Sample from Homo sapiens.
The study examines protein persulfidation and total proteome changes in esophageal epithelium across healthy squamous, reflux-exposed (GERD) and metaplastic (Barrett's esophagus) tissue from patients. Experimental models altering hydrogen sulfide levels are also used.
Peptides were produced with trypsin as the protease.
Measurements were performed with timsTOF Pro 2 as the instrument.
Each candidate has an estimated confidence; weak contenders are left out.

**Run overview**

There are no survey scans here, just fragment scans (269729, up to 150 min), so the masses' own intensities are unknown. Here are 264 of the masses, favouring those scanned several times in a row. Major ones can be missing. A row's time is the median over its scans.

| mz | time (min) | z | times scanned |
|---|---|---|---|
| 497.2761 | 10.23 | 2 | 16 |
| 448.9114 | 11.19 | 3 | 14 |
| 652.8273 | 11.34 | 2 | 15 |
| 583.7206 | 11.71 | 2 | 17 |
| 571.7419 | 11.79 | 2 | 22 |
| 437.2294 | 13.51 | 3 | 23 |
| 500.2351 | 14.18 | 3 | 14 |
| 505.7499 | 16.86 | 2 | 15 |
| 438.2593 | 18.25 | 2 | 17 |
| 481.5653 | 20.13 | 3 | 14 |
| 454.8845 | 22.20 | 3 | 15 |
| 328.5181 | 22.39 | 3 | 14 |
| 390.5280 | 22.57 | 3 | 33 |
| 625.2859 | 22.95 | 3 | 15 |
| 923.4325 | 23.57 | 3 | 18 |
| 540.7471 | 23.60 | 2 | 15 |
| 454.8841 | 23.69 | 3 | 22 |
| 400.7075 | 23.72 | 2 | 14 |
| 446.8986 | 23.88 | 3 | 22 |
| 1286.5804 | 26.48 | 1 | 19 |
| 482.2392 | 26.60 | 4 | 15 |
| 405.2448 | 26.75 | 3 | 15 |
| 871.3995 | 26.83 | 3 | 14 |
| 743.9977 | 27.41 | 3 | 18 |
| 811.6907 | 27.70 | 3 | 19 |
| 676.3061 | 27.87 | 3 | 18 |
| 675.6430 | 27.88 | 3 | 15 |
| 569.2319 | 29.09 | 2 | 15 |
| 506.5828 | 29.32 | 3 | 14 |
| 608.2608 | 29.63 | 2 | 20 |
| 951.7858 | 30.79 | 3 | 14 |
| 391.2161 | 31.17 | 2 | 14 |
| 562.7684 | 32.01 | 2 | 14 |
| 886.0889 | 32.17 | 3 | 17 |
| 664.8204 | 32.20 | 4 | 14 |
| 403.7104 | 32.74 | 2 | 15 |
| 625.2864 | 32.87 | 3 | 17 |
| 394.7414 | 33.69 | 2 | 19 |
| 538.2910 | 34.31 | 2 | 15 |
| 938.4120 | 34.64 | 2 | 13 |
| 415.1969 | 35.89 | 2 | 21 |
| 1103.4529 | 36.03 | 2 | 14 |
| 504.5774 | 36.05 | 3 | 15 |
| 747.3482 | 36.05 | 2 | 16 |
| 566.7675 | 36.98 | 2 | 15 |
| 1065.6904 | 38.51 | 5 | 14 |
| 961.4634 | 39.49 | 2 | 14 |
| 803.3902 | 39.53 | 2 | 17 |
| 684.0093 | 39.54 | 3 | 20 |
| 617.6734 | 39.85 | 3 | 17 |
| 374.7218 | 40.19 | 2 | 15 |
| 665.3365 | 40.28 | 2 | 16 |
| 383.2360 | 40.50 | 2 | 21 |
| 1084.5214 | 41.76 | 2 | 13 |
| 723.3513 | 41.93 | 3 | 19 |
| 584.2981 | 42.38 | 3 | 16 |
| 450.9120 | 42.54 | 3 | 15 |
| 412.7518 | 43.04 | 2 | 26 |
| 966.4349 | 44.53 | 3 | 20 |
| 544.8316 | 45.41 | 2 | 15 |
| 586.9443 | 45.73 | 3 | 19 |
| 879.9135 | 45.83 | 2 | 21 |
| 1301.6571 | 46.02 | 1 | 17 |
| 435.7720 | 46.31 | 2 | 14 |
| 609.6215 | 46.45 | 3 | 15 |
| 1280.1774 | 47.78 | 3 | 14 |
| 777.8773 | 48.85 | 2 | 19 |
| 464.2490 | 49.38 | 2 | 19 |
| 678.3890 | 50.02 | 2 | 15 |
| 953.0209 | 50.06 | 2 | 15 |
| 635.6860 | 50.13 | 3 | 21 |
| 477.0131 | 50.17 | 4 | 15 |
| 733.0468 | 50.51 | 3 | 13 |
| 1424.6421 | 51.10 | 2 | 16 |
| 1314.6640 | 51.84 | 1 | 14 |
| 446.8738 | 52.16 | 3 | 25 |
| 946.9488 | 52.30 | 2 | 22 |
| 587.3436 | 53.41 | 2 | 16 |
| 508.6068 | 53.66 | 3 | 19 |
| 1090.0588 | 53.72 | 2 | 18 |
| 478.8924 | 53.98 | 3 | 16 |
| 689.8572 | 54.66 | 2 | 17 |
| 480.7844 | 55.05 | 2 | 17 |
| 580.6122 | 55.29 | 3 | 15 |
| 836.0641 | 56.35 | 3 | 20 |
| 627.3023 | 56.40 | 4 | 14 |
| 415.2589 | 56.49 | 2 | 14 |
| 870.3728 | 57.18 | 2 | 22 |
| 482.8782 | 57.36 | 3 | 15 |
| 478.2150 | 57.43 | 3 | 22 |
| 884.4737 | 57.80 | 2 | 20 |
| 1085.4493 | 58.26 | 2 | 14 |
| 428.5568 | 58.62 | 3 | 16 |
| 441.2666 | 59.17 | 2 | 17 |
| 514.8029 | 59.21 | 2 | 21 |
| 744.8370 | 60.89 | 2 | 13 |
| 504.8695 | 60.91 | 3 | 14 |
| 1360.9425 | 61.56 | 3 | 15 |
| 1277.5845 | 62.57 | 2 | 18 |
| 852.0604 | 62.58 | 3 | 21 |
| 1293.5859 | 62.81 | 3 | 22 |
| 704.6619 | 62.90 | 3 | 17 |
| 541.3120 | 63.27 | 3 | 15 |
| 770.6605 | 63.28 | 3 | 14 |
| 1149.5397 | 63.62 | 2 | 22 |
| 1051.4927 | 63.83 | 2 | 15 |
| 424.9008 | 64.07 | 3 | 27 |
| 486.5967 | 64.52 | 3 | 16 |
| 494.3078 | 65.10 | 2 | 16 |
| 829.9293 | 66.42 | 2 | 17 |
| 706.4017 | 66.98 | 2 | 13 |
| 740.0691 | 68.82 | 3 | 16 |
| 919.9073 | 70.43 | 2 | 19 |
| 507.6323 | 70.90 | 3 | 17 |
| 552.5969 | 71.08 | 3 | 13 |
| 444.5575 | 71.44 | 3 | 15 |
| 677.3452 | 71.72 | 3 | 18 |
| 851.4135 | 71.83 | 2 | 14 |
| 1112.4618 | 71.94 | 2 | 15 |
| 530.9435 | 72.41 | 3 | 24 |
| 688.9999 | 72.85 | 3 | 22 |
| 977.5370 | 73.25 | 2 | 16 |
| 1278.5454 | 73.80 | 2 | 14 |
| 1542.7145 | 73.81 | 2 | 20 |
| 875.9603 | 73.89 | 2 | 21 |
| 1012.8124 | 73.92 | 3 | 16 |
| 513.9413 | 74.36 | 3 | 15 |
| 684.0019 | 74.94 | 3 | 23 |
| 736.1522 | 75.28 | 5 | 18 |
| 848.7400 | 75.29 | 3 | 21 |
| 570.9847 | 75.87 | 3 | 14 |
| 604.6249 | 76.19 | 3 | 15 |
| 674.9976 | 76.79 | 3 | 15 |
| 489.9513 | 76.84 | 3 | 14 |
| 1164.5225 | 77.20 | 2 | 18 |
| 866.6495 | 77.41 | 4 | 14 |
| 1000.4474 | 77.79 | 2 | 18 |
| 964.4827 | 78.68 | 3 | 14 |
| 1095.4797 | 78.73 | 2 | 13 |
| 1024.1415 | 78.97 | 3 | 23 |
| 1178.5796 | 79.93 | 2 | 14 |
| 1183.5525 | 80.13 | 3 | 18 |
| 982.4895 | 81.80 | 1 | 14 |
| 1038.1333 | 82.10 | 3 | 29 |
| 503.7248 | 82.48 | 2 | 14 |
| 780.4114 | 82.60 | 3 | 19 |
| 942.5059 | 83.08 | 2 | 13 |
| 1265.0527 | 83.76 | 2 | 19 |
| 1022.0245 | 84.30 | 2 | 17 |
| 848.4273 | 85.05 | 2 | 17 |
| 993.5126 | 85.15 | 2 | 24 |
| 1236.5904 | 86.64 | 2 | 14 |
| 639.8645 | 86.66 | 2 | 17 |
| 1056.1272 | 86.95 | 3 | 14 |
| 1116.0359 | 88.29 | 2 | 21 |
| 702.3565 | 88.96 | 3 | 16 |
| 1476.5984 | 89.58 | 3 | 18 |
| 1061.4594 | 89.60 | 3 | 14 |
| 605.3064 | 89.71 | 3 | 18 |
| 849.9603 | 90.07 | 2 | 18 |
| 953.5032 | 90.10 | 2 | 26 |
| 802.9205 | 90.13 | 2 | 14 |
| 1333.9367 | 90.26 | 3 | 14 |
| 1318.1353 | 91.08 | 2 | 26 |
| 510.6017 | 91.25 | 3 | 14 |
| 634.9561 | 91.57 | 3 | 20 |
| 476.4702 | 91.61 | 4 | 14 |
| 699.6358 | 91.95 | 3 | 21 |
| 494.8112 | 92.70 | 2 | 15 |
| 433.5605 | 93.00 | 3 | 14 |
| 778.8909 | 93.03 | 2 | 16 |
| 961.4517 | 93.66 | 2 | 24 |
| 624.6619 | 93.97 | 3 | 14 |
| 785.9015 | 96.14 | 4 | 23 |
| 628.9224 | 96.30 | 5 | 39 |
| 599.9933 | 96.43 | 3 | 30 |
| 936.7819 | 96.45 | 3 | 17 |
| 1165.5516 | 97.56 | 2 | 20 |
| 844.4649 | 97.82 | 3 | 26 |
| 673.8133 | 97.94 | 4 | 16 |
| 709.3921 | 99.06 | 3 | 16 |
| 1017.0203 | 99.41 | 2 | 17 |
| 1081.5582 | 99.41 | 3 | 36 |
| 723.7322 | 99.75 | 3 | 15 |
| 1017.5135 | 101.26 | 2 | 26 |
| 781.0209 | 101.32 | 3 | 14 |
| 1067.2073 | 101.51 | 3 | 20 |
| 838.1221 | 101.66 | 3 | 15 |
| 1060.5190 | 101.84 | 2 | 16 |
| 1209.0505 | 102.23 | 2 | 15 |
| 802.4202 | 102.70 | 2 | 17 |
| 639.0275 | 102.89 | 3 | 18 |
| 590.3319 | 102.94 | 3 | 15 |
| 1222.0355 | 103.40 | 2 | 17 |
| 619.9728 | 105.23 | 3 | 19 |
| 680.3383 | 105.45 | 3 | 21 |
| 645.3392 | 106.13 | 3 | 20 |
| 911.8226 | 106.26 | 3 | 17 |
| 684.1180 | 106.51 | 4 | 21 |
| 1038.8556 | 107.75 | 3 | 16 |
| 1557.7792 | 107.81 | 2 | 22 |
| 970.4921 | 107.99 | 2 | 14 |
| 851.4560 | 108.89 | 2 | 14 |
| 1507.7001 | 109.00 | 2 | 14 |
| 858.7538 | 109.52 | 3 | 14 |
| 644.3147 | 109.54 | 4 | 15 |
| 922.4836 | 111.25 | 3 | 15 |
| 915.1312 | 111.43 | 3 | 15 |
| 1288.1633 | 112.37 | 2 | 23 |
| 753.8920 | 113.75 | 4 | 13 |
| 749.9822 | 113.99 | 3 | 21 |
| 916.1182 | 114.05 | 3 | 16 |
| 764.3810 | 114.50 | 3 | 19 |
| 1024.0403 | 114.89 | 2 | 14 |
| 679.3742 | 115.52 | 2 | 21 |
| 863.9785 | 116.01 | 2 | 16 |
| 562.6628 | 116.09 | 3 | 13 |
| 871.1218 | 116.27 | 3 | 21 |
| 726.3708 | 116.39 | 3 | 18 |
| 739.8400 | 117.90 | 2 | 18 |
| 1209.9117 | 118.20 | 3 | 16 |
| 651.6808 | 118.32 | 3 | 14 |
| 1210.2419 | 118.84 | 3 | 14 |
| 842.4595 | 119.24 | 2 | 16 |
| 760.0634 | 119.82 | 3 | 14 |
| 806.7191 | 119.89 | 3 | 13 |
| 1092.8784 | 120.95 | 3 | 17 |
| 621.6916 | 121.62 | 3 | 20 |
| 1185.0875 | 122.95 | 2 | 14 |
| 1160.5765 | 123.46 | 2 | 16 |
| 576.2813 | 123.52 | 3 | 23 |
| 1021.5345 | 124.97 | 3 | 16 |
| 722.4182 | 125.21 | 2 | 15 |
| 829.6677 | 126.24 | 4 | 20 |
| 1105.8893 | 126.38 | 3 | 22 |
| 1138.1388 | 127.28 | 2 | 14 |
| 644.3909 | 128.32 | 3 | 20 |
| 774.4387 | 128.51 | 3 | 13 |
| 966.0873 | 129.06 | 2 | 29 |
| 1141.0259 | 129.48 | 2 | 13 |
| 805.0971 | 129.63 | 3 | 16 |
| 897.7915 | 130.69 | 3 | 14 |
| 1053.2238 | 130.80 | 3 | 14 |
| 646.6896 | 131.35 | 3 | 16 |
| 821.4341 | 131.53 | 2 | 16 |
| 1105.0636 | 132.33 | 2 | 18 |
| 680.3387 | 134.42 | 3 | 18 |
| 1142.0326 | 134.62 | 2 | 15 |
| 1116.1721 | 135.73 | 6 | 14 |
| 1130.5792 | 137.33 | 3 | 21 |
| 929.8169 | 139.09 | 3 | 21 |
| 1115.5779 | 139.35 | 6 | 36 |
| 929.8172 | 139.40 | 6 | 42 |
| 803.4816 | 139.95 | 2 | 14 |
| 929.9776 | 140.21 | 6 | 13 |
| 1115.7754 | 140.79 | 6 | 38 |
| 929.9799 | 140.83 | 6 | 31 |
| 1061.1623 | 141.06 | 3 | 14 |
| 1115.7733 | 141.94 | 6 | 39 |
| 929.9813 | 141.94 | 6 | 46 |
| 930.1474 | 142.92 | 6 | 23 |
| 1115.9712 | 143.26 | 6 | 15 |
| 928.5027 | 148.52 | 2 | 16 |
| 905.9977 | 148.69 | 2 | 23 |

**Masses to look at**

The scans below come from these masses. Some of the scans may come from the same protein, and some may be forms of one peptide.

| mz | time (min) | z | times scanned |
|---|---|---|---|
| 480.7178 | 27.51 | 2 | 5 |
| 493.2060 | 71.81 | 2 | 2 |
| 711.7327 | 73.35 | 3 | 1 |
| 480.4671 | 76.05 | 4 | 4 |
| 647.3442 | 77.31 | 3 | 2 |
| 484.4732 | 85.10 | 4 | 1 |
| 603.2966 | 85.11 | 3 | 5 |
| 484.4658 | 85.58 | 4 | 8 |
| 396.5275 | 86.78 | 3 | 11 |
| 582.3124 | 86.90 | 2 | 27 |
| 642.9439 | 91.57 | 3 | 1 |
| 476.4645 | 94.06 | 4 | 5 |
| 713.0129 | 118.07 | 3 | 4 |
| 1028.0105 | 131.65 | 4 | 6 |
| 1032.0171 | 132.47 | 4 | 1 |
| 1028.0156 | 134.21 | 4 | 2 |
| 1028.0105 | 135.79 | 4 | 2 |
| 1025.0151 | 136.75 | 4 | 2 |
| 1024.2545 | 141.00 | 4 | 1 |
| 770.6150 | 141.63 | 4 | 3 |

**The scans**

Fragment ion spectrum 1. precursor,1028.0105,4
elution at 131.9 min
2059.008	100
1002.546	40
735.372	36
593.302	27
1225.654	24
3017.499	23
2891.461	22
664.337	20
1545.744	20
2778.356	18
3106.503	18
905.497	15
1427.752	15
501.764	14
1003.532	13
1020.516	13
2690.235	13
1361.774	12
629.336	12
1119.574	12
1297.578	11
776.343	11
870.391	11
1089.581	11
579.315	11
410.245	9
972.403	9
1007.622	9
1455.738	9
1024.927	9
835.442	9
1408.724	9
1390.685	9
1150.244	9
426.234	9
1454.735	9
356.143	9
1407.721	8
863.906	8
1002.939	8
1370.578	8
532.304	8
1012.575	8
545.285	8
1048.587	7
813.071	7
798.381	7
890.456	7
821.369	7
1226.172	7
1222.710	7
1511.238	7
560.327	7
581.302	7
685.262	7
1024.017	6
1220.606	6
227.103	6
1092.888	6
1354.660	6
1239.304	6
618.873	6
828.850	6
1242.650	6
Interpreted peaks: y5 at 593.30; y6 at 664.34; y7 at 735.37; y9 at 905.50; y10 at 1002.55; y10^2 at 501.76; y11 at 1089.58; y11^2 at 545.29; y24^2 at 1225.65; b7 at 870.39; b25 at 2778.36; b26 at 2891.46; y15-18 at 1455.74; b28-17^2 at 1545.74; int. PEE at 356.14; int. PPAAIE at 579.32
Peptide: LPEEWSQW(ox)LGGSSWPGYVRPLPPAAIESPAVAAPAYSR
Conf.: doubtful, 15%
Not ruled out: LPEEWSQWLGGSSW(ox)PGYVRPLPPAAIESPAVAAPAYSR - doubtful, 15%
The fragments leave the site open.

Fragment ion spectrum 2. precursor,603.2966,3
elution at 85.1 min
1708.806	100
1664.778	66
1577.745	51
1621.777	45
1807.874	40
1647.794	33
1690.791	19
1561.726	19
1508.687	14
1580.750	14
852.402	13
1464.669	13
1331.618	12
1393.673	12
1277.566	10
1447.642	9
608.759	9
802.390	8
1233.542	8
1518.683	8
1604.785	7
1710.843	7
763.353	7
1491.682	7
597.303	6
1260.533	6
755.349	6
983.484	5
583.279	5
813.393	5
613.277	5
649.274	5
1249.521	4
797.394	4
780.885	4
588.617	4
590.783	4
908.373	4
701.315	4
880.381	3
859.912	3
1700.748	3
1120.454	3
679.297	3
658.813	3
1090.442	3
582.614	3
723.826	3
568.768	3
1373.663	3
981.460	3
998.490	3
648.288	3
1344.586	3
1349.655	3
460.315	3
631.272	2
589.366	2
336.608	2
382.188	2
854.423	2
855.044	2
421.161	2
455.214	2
Interpreted peaks: y4 at 460.32; y5 at 589.37; y10^2 at 590.78; y12 at 1393.67; y13 at 1508.69; y14 at 1621.78; y15 at 1708.81; b9 at 983.48; y11-17 at 1277.57; y13-17 at 1491.68; y14-17 at 1604.79; y14-18^2 at 802.39; y15-18 at 1690.79; precursor-18^3 at 597.30; precursor at 1807.87
Peptide: VSLDVNHFAPDELTVK, carrying an aluminium ion in place of three protons (+23.958 Da) at an undetermined site
Conf.: fairly confident, 90%

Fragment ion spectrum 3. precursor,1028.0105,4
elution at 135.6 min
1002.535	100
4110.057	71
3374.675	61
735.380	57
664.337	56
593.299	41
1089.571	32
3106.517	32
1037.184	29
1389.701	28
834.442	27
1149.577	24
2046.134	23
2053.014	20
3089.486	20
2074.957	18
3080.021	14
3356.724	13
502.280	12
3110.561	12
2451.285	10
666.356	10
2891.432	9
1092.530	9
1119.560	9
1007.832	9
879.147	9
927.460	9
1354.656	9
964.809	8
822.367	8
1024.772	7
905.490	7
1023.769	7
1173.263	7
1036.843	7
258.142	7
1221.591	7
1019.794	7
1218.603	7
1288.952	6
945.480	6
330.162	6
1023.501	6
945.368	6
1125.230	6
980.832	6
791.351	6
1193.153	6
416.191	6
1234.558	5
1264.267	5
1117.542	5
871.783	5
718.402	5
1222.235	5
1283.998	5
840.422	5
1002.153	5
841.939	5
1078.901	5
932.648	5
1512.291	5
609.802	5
Interpreted peaks: none made
Peptide: not identified

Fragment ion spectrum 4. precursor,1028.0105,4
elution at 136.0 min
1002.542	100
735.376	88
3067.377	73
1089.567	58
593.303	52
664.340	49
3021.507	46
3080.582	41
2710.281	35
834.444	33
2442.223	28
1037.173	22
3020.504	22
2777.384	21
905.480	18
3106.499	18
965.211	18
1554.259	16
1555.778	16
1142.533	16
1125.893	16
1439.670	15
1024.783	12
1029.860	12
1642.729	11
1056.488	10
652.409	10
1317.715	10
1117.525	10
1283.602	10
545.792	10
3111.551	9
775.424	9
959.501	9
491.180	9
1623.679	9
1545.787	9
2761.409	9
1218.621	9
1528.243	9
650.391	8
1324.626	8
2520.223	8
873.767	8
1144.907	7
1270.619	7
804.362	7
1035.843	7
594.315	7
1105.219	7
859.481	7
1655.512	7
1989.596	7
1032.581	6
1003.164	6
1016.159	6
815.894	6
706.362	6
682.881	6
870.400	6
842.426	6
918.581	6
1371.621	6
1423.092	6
Interpreted peaks: y5 at 593.30; y6 at 664.34; y7 at 735.38; y8 at 834.44; y9 at 905.48; y10 at 1002.54; y11 at 1089.57; y12 at 1218.62; b7 at 870.40; b8 at 1056.49; b11 at 1283.60; b21 at 2442.22; b27 at 3020.50; b28^2 at 1554.26; y25-18^2 at 1317.72; b13-18 at 1439.67; b27 iso1 at 3021.51
Peptide: LPEEWSQWLGGSSWP(ox)GYVRPLPPAAIESPAVAAPAYSR
Conf.: doubtful, 25%
Not ruled out: LPEEWSQWLGGSSW(ox)PGYVRPLPPAAIESPAVAAPAYSR - doubtful, 5%
The fragments leave the site open.

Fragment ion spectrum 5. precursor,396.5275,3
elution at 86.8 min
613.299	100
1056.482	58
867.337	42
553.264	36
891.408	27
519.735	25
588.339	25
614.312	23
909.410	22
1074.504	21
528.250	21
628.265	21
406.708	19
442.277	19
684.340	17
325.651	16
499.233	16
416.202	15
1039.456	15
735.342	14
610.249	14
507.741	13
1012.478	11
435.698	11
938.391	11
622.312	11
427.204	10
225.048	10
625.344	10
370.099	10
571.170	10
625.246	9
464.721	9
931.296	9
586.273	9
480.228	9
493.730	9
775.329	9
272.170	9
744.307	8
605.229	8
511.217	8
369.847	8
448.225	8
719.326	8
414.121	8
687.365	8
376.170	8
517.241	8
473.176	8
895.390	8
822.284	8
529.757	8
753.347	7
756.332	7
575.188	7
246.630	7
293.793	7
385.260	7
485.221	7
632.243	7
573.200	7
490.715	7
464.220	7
Interpreted peaks: none made
Peptide: unassigned

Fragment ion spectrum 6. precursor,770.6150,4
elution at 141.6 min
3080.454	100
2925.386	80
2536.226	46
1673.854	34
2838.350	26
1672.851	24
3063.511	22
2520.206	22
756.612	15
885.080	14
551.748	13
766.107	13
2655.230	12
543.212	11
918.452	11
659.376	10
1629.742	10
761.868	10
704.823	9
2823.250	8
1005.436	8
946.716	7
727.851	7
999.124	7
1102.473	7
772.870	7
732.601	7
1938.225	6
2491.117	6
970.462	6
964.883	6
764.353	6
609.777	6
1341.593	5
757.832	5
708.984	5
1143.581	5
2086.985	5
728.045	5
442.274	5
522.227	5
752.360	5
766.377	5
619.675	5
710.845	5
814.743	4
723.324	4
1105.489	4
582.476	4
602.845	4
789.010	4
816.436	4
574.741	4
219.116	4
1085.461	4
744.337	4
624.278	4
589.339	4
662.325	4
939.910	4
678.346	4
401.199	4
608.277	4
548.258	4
Interpreted peaks: none made
Peptide: not identified

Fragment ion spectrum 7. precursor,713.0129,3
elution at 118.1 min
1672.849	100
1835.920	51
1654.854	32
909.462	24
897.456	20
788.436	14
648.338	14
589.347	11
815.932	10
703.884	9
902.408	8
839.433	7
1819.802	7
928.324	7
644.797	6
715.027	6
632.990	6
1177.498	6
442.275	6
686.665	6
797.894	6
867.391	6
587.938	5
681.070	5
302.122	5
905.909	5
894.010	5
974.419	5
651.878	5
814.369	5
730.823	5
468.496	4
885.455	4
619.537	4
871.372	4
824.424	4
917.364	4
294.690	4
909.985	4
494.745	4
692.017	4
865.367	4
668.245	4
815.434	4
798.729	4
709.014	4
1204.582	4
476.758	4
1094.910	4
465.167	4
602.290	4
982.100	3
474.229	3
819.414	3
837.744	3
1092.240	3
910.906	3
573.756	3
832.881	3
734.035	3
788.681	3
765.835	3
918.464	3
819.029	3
Interpreted peaks: none made
Peptide: no reliable match

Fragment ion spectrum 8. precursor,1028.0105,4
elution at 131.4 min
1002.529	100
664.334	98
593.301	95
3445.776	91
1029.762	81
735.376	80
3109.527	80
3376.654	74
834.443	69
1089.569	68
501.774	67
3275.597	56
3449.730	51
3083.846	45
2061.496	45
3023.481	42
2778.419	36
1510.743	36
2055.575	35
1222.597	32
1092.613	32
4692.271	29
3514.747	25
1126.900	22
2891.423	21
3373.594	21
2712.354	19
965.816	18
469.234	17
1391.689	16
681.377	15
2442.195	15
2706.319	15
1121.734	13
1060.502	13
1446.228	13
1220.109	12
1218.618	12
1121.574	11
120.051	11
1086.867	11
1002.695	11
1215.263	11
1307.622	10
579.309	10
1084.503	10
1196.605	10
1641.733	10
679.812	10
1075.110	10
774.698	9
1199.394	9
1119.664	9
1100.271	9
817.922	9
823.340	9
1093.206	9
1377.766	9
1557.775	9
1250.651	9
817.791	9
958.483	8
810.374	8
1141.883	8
Interpreted peaks: y5 at 593.30; y6 at 664.33; y7 at 735.38; y8 at 834.44; y10 at 1002.53; y10^2 at 501.77; y11 at 1089.57; y12 at 1218.62; b4 at 469.23; b21 at 2442.20; b25 at 2778.42; b26 at 2891.42; b26^2 at 1446.23; b27^2 at 1510.74; b30 at 3275.60; b32 at 3445.78; int. PPAAIE at 579.31
Peptide: LPEEWSQWLGGSSWP(ox)GYVRPLPPAAIESPAVAAPAYSR
Conf.: doubtful, 15%
Not ruled out: LPEEW(ox)SQWLGGSSWPGYVRPLPPAAIESPAVAAPAYSR - doubtful, 5%; LPEEWSQWLGGSSW(ox)PGYVRPLPPAAIESPAVAAPAYSR - doubtful, 5%; LPEEWSQW(ox)LGGSSWPGYVRPLPPAAIESPAVAAPAYSR - doubtful, 5%
The fragments leave the site open.

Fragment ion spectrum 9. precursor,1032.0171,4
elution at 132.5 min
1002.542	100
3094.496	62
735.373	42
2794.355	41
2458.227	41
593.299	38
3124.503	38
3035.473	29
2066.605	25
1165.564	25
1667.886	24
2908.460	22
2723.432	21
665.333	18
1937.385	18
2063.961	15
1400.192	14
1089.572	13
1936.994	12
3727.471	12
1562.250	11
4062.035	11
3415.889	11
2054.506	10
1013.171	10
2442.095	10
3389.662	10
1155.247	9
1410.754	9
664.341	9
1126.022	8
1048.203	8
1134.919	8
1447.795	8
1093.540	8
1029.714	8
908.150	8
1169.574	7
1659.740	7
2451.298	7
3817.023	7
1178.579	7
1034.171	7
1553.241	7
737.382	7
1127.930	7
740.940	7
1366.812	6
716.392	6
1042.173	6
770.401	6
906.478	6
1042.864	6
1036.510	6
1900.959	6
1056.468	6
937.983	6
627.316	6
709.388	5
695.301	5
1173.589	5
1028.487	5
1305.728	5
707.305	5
Interpreted peaks: none made
Peptide: unidentified

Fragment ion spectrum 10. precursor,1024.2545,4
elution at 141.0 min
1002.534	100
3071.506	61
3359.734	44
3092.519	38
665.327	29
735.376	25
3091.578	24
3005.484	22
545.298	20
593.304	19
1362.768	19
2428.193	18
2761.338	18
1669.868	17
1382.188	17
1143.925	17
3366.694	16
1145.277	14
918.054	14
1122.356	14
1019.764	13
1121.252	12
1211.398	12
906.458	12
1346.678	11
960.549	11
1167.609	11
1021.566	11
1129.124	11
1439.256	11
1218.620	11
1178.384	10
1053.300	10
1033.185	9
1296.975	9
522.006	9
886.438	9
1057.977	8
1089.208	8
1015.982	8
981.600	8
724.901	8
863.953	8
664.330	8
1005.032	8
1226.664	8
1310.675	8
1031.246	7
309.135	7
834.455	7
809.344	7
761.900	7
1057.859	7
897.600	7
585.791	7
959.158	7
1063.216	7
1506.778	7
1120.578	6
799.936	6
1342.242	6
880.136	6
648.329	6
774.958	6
Interpreted peaks: y5 at 593.30; y6 at 664.33; y7 at 735.38; y8 at 834.46; y10 at 1002.53; y11^2 at 545.30; y12 at 1218.62; b24^2 at 1346.68; b25^2 at 1382.19; b27 at 3005.48; b28 at 3092.52; b31 at 3359.73; precursor-18^4 at 1019.76
Peptide: LPEEWSQ(deam)WLGGSSWPGYVRPLPPAAIESPAVAAPAYSR
Conf.: doubtful, 35%

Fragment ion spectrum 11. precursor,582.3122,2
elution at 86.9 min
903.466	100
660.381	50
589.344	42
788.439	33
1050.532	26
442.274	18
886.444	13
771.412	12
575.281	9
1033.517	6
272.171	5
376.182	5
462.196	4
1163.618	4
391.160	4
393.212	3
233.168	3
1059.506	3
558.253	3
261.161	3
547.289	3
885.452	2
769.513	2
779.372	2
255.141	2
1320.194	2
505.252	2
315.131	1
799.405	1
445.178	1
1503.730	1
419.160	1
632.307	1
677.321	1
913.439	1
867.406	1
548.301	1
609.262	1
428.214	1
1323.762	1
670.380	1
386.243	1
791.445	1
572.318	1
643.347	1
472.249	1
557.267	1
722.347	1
Interpreted peaks: y2 at 272.17; y4 at 442.27; y5 at 589.34; y6 at 660.38; y7 at 788.44; y8 at 903.47; y9 at 1050.53; b2 at 261.16; b3 at 376.18; b5 at 575.28; b6 at 722.35; b7 at 779.37; y2-17 at 255.14; y5-17 at 572.32; y7-17 at 771.41; y8-18 at 885.45; y8-17 at 886.44; y9-17 at 1033.52; b5-18 at 557.27; b5-17 at 558.25; a5 at 547.29; precursor at 1163.62; int. DQA at 315.13; int. FDQ at 391.16; int. FDQA at 462.20
Peptide: LFDQAFGLPR
Conf.: confident, 99%

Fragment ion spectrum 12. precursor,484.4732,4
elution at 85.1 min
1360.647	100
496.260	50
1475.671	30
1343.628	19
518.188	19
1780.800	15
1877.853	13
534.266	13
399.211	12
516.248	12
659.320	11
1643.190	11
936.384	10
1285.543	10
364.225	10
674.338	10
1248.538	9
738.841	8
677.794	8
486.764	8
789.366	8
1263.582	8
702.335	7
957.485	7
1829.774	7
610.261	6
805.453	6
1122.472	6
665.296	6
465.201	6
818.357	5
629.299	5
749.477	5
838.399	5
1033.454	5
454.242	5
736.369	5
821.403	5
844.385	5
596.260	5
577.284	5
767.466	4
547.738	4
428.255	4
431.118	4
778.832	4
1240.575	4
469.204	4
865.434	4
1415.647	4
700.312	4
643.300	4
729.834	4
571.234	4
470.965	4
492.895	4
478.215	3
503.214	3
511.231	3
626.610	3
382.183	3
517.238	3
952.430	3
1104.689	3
Interpreted peaks: y3 at 399.21; y4 at 496.26; y5 at 659.32; y9 at 1263.58; y10 at 1360.65; y11 at 1475.67; y13 at 1780.80; y14 at 1877.85; y14^3 at 626.61; y3-17 at 382.18; y10-17 at 1343.63; y11-17^2 at 729.83; int. PSW(diox)D at 518.19; int. PFRDW at 702.34
Peptide: GPSW(diox)DPFRDWYPHSR
Conf.: fairly confident, 85%

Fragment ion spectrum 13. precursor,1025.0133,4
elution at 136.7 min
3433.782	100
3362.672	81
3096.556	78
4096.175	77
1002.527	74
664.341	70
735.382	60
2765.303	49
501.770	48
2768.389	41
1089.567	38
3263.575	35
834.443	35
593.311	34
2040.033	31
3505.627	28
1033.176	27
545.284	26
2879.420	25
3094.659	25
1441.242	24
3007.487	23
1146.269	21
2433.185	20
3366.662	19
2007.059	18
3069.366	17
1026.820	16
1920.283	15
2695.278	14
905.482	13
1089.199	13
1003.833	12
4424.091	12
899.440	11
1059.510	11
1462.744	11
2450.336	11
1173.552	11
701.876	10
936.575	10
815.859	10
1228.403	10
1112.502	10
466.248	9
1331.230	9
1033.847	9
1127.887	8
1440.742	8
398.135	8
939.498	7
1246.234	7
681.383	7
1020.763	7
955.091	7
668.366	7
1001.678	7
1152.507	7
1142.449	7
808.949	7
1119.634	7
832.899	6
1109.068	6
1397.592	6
Interpreted peaks: y5 at 593.31; y6 at 664.34; y7 at 735.38; y8 at 834.44; y9 at 905.48; y10 at 1002.53; y10^2 at 501.77; y11 at 1089.57; y11^2 at 545.28; y14^2 at 701.88; y19^2 at 939.50; y24 at 2450.34; y29^2 at 1462.74; b9 at 1173.55; b24 at 2695.28; b26 at 2879.42; b30 at 3263.58; b31 at 3362.67; b32 at 3433.78; precursor-17^4 at 1020.76
Peptide: LPEEWSQW(kyn)LGGSSWPGYVRPLPPAAIESPAVAAPAYSR
Conf.: doubtful, 20%
Not ruled out: LPEEW(kyn)SQWLGGSSWPGYVRPLPPAAIESPAVAAPAYSR - doubtful, 20%
The fragments leave the site open.

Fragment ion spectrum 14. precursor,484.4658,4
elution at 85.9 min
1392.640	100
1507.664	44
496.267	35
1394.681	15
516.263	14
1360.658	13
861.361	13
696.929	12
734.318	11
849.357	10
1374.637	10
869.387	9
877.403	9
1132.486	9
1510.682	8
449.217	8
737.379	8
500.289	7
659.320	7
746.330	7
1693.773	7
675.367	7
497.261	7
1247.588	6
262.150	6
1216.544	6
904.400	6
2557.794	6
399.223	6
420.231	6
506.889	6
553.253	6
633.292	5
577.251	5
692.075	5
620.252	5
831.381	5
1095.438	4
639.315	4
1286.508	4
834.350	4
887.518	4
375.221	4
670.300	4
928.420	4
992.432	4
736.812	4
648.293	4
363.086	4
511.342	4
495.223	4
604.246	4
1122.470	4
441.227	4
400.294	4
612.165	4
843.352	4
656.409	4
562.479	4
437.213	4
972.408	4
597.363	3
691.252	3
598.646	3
Interpreted peaks: y2 at 262.15; y4 at 496.27; y5 at 659.32; y6 at 877.40; y7 at 992.43; y9^2 at 648.29; y10 at 1392.64; y11 at 1507.66; y12 at 1693.77; y10-18 at 1374.64; int. PFRDW(diox) at 734.32
Peptide: GPSWDPFRDW(diox)YPHSR
Conf.: fairly confident, 90%

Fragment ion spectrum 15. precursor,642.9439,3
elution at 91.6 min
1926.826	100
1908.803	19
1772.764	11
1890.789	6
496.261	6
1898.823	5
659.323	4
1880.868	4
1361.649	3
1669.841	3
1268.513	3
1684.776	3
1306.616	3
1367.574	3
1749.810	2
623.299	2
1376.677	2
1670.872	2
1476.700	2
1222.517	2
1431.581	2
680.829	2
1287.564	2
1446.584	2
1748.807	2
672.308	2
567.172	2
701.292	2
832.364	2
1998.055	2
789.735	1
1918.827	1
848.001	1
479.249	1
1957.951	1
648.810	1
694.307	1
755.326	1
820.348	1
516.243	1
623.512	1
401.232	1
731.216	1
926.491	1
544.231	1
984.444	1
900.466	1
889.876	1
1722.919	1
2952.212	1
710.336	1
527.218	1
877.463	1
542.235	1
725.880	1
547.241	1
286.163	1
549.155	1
Interpreted peaks: y4 at 496.26; y5 at 659.32; y10^2 at 680.83; y13 at 1772.76; b5 at 567.17; b10 at 1268.51; b11 at 1431.58; y9-18^2 at 623.30; y10-17^2 at 672.31; precursor at 1926.83
Peptide: GPSWDPFRDWYPHSR + an aluminium ion in place of three protons (+23.958 Da) (site open)
Conf.: doubtful, 35%

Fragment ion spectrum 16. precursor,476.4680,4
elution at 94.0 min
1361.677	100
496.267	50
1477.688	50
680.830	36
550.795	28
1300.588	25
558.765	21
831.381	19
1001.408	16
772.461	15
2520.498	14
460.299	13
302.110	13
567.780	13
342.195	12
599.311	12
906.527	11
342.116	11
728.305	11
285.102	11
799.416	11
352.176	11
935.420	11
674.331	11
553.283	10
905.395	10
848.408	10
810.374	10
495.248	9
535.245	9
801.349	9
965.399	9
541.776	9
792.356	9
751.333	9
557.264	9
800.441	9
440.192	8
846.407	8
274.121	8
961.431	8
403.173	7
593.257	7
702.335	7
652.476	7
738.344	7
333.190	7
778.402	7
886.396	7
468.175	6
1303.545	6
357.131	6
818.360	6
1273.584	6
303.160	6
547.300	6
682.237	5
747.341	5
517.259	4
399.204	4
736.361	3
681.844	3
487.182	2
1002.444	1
Interpreted peaks: y3 at 399.20; y4 at 496.27; y8^2 at 558.77; y10^2 at 680.83; y11^2 at 738.34; y12^2 at 831.38
Peptide: GPSWDPFRDWYPHSR
Conf.: fairly confident, 90%

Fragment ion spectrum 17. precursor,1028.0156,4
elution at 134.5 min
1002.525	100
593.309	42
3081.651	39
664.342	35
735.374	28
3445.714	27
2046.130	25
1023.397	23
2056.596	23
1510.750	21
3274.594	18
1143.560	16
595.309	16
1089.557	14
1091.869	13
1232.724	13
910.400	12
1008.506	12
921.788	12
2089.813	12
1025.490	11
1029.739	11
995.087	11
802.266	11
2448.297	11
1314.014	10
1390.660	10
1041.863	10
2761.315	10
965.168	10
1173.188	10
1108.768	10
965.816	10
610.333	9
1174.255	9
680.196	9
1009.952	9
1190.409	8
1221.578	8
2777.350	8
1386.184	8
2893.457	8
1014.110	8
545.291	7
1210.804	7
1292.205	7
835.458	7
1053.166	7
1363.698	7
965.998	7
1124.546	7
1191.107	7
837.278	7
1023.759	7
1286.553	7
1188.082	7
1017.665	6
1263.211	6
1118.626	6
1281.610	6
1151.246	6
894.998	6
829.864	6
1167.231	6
Interpreted peaks: y5 at 593.31; y6 at 664.34; y7 at 735.37; y10 at 1002.53; y11 at 1089.56; y11^2 at 545.29; b21^2 at 1221.58; b27^2 at 1510.75; b32 at 3445.71; y24-18 at 2448.30; b25-17 at 2761.32; precursor-17^4 at 1023.76
Peptide: LPEEWSQWLGGSSWP(ox)GYVRPLPPAAIESPAVAAPAYSR
Conf.: doubtful, 25%

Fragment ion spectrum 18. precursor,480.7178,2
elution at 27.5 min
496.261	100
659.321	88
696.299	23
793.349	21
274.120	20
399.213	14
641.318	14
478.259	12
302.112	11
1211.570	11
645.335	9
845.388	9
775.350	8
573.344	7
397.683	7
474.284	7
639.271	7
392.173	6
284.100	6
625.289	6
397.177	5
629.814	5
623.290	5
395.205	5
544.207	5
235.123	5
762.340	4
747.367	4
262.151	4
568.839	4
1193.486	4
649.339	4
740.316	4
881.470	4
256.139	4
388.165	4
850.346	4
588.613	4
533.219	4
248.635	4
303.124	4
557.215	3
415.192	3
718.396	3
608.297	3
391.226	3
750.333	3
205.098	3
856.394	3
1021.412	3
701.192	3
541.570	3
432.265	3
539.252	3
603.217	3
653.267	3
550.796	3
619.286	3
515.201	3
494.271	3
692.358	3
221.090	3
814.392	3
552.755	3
Compared with scan 14, this peptide measures about 974.41 Da lighter. Recurring here: that scan's y2, y4 and y5.
Interpreted peaks: y2 at 262.15; y3 at 399.21; y4 at 496.26; y4^2 at 248.64; y5 at 659.32; b2 at 302.11; y4-18 at 478.26; y5-18 at 641.32; b2-18 at 284.10; a2 at 274.12
Peptide: DWYPHSR
Conf.: confident, 98%

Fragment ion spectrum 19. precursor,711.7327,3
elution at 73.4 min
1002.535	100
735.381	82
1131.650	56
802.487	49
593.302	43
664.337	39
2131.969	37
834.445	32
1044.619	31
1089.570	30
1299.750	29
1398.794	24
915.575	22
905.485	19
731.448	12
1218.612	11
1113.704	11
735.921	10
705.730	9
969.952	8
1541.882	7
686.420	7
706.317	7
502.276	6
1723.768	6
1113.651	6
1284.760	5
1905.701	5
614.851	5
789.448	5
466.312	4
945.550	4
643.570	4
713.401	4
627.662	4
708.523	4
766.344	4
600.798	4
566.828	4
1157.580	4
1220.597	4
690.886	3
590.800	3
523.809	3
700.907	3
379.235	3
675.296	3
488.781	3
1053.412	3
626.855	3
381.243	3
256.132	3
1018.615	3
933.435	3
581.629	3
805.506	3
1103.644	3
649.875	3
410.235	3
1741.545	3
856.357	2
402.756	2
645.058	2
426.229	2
Interpreted peaks: y5 at 593.30; y6 at 664.34; y7 at 735.38; y8 at 834.45; y9 at 905.49; y10 at 1002.54; y11 at 1089.57; y12 at 1218.61; b4 at 466.31; b7 at 731.45; b8 at 802.49; b9 at 915.58; b10 at 1044.62; b11 at 1131.65; b12^2 at 614.85; b13 at 1299.75; b14 at 1398.79; y12-18^2 at 600.80; b11-18 at 1113.65; precursor-18^3 at 705.73; int. LPPA at 379.24
Peptide: VRPLPPAAIESPAVAAPAYSR
Conf.: confident, 99%

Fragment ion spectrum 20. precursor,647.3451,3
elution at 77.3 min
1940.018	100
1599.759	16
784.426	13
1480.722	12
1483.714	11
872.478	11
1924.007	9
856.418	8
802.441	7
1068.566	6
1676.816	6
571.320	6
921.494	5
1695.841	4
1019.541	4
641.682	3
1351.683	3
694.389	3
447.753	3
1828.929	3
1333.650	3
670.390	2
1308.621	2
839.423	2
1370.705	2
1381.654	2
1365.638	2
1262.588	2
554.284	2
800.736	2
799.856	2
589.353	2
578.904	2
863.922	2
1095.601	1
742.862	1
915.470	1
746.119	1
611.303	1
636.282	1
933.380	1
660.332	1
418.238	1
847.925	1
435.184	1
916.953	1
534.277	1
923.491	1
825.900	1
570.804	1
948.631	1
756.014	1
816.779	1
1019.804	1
Interpreted peaks: y5 at 589.35; y8 at 872.48; y9 at 1019.54; y13^2 at 742.86; b5 at 571.32; b6 at 670.39; b7 at 784.43; b8 at 921.49; b9 at 1068.57; b12 at 1351.68; b13 at 1480.72; b15^2 at 847.93; b5-17 at 554.28; b12-18 at 1333.65; b15-18 at 1676.82; b15-17^2 at 839.42; precursor-17^3 at 641.68; precursor at 1940.02
Peptide: RVSLDVNHFAPDELTVK
Conf.: confident, 99%

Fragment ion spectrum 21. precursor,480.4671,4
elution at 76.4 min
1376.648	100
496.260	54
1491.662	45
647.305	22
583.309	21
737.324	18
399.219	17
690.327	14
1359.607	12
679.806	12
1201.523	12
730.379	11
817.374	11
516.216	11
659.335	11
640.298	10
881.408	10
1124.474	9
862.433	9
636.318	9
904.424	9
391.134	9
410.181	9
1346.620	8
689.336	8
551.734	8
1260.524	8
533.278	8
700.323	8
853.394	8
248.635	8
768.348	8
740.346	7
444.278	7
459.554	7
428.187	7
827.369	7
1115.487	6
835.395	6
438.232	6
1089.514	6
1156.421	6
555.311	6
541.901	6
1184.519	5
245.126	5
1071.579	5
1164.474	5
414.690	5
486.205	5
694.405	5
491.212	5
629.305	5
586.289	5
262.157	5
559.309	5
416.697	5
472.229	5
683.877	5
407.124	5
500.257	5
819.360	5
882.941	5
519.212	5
Interpreted peaks: y4 at 496.26; y4^2 at 248.64; y5 at 659.34; y9^2 at 640.30; y10 at 1376.65; y10^3 at 459.55; y11 at 1491.66; b4 at 428.19; b8^2 at 472.23; b10 at 1260.52; y2-17 at 245.13; y8-17 at 1115.49; y10-17 at 1359.61; y11-18^2 at 737.32; b4-18 at 410.18
Peptide: GPSWDPFRDW(ox)YPHSR
Conf.: doubtful, 35%

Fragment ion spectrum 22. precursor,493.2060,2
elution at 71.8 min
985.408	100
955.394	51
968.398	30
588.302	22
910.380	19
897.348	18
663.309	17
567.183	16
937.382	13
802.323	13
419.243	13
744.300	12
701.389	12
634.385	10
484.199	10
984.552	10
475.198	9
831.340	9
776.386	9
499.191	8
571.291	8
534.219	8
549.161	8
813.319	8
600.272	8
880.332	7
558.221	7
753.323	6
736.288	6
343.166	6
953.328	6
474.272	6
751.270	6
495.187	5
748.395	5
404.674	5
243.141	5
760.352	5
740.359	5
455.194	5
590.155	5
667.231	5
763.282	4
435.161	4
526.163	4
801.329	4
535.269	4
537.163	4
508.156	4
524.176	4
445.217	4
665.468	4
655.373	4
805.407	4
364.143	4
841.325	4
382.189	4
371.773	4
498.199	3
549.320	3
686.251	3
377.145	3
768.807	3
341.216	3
Interpreted peaks: y3 at 419.24; y4 at 558.22; y5 at 744.30; y6 at 831.34; b5 at 567.18; y5-17^2 at 364.14; y6-18 at 813.32; y7-18 at 910.38; b5-18 at 549.16; precursor-18^2 at 484.20; precursor at 985.41
Peptide: GPSWDPFR with an aluminium ion in place of three protons (+23.958 Da) (unlocalised)
Conf.: fairly confident, 90%

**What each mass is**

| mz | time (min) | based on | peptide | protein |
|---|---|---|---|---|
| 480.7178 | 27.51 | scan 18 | DWYPHSR | HSPB1 |
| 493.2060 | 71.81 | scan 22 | GPSWDPFR with an aluminium ion in place of three protons (+23.958 Da) (unlocalised) | HSPB1 |
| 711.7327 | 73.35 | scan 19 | VRPLPPAAIESPAVAAPAYSR | HSPB1 |
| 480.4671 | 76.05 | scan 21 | GPSWDPFRDW(ox)YPHSR (only a guess) | HSPB1, if the peptide is right |
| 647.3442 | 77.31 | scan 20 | RVSLDVNHFAPDELTVK | HSPB1 |
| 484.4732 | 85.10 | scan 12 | GPSW(diox)DPFRDWYPHSR | HSPB1 |
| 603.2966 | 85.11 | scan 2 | VSLDVNHFAPDELTVK and an aluminium ion in place of three protons (+23.958 Da), position not fixed by the fragments | HSPB1 |
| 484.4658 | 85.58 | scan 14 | GPSWDPFRDW(diox)YPHSR | HSPB1 |
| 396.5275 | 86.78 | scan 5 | no label | - |
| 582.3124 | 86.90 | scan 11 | LFDQAFGLPR | HSPB1 |
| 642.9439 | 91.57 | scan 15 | GPSWDPFRDWYPHSR, carrying an aluminium ion in place of three protons (+23.958 Da) at an undetermined site (only a guess) | HSPB1, if the peptide is right |
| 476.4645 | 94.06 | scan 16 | GPSWDPFRDWYPHSR | HSPB1 |
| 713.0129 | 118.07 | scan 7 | no label | - |
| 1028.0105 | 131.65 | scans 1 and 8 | LPEEWSQW(ox)LGGSSWPGYVRPLPPAAIESPAVAAPAYSR (only a guess) | HSPB1, if the peptide is right |
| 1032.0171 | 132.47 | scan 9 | no label | - |
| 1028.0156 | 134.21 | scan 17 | LPEEWSQWLGGSSWP(ox)GYVRPLPPAAIESPAVAAPAYSR (only a guess) | HSPB1, if the peptide is right |
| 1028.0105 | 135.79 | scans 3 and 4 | LPEEWSQWLGGSSWP(ox)GYVRPLPPAAIESPAVAAPAYSR (only a guess) | HSPB1, if the peptide is right |
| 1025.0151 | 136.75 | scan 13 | LPEEWSQW(kyn)LGGSSWPGYVRPLPPAAIESPAVAAPAYSR (only a guess) | HSPB1, if the peptide is right |
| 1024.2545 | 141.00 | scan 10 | LPEEWSQ(deam)WLGGSSWPGYVRPLPPAAIESPAVAAPAYSR (only a guess) | HSPB1, if the peptide is right |
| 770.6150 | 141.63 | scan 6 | no label | - |

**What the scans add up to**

- Scans 2, 11, 12, 14, 16, 18, 19, 20 and 22: 7 peptides of Heat shock protein beta-1 (HSPB1, P04792). These scans cover residues 13-37, 55-75 and 96-112 of its 205 residues. Scans 1, 4, 8, 10, 13, 15, 17 and 21 may belong here too.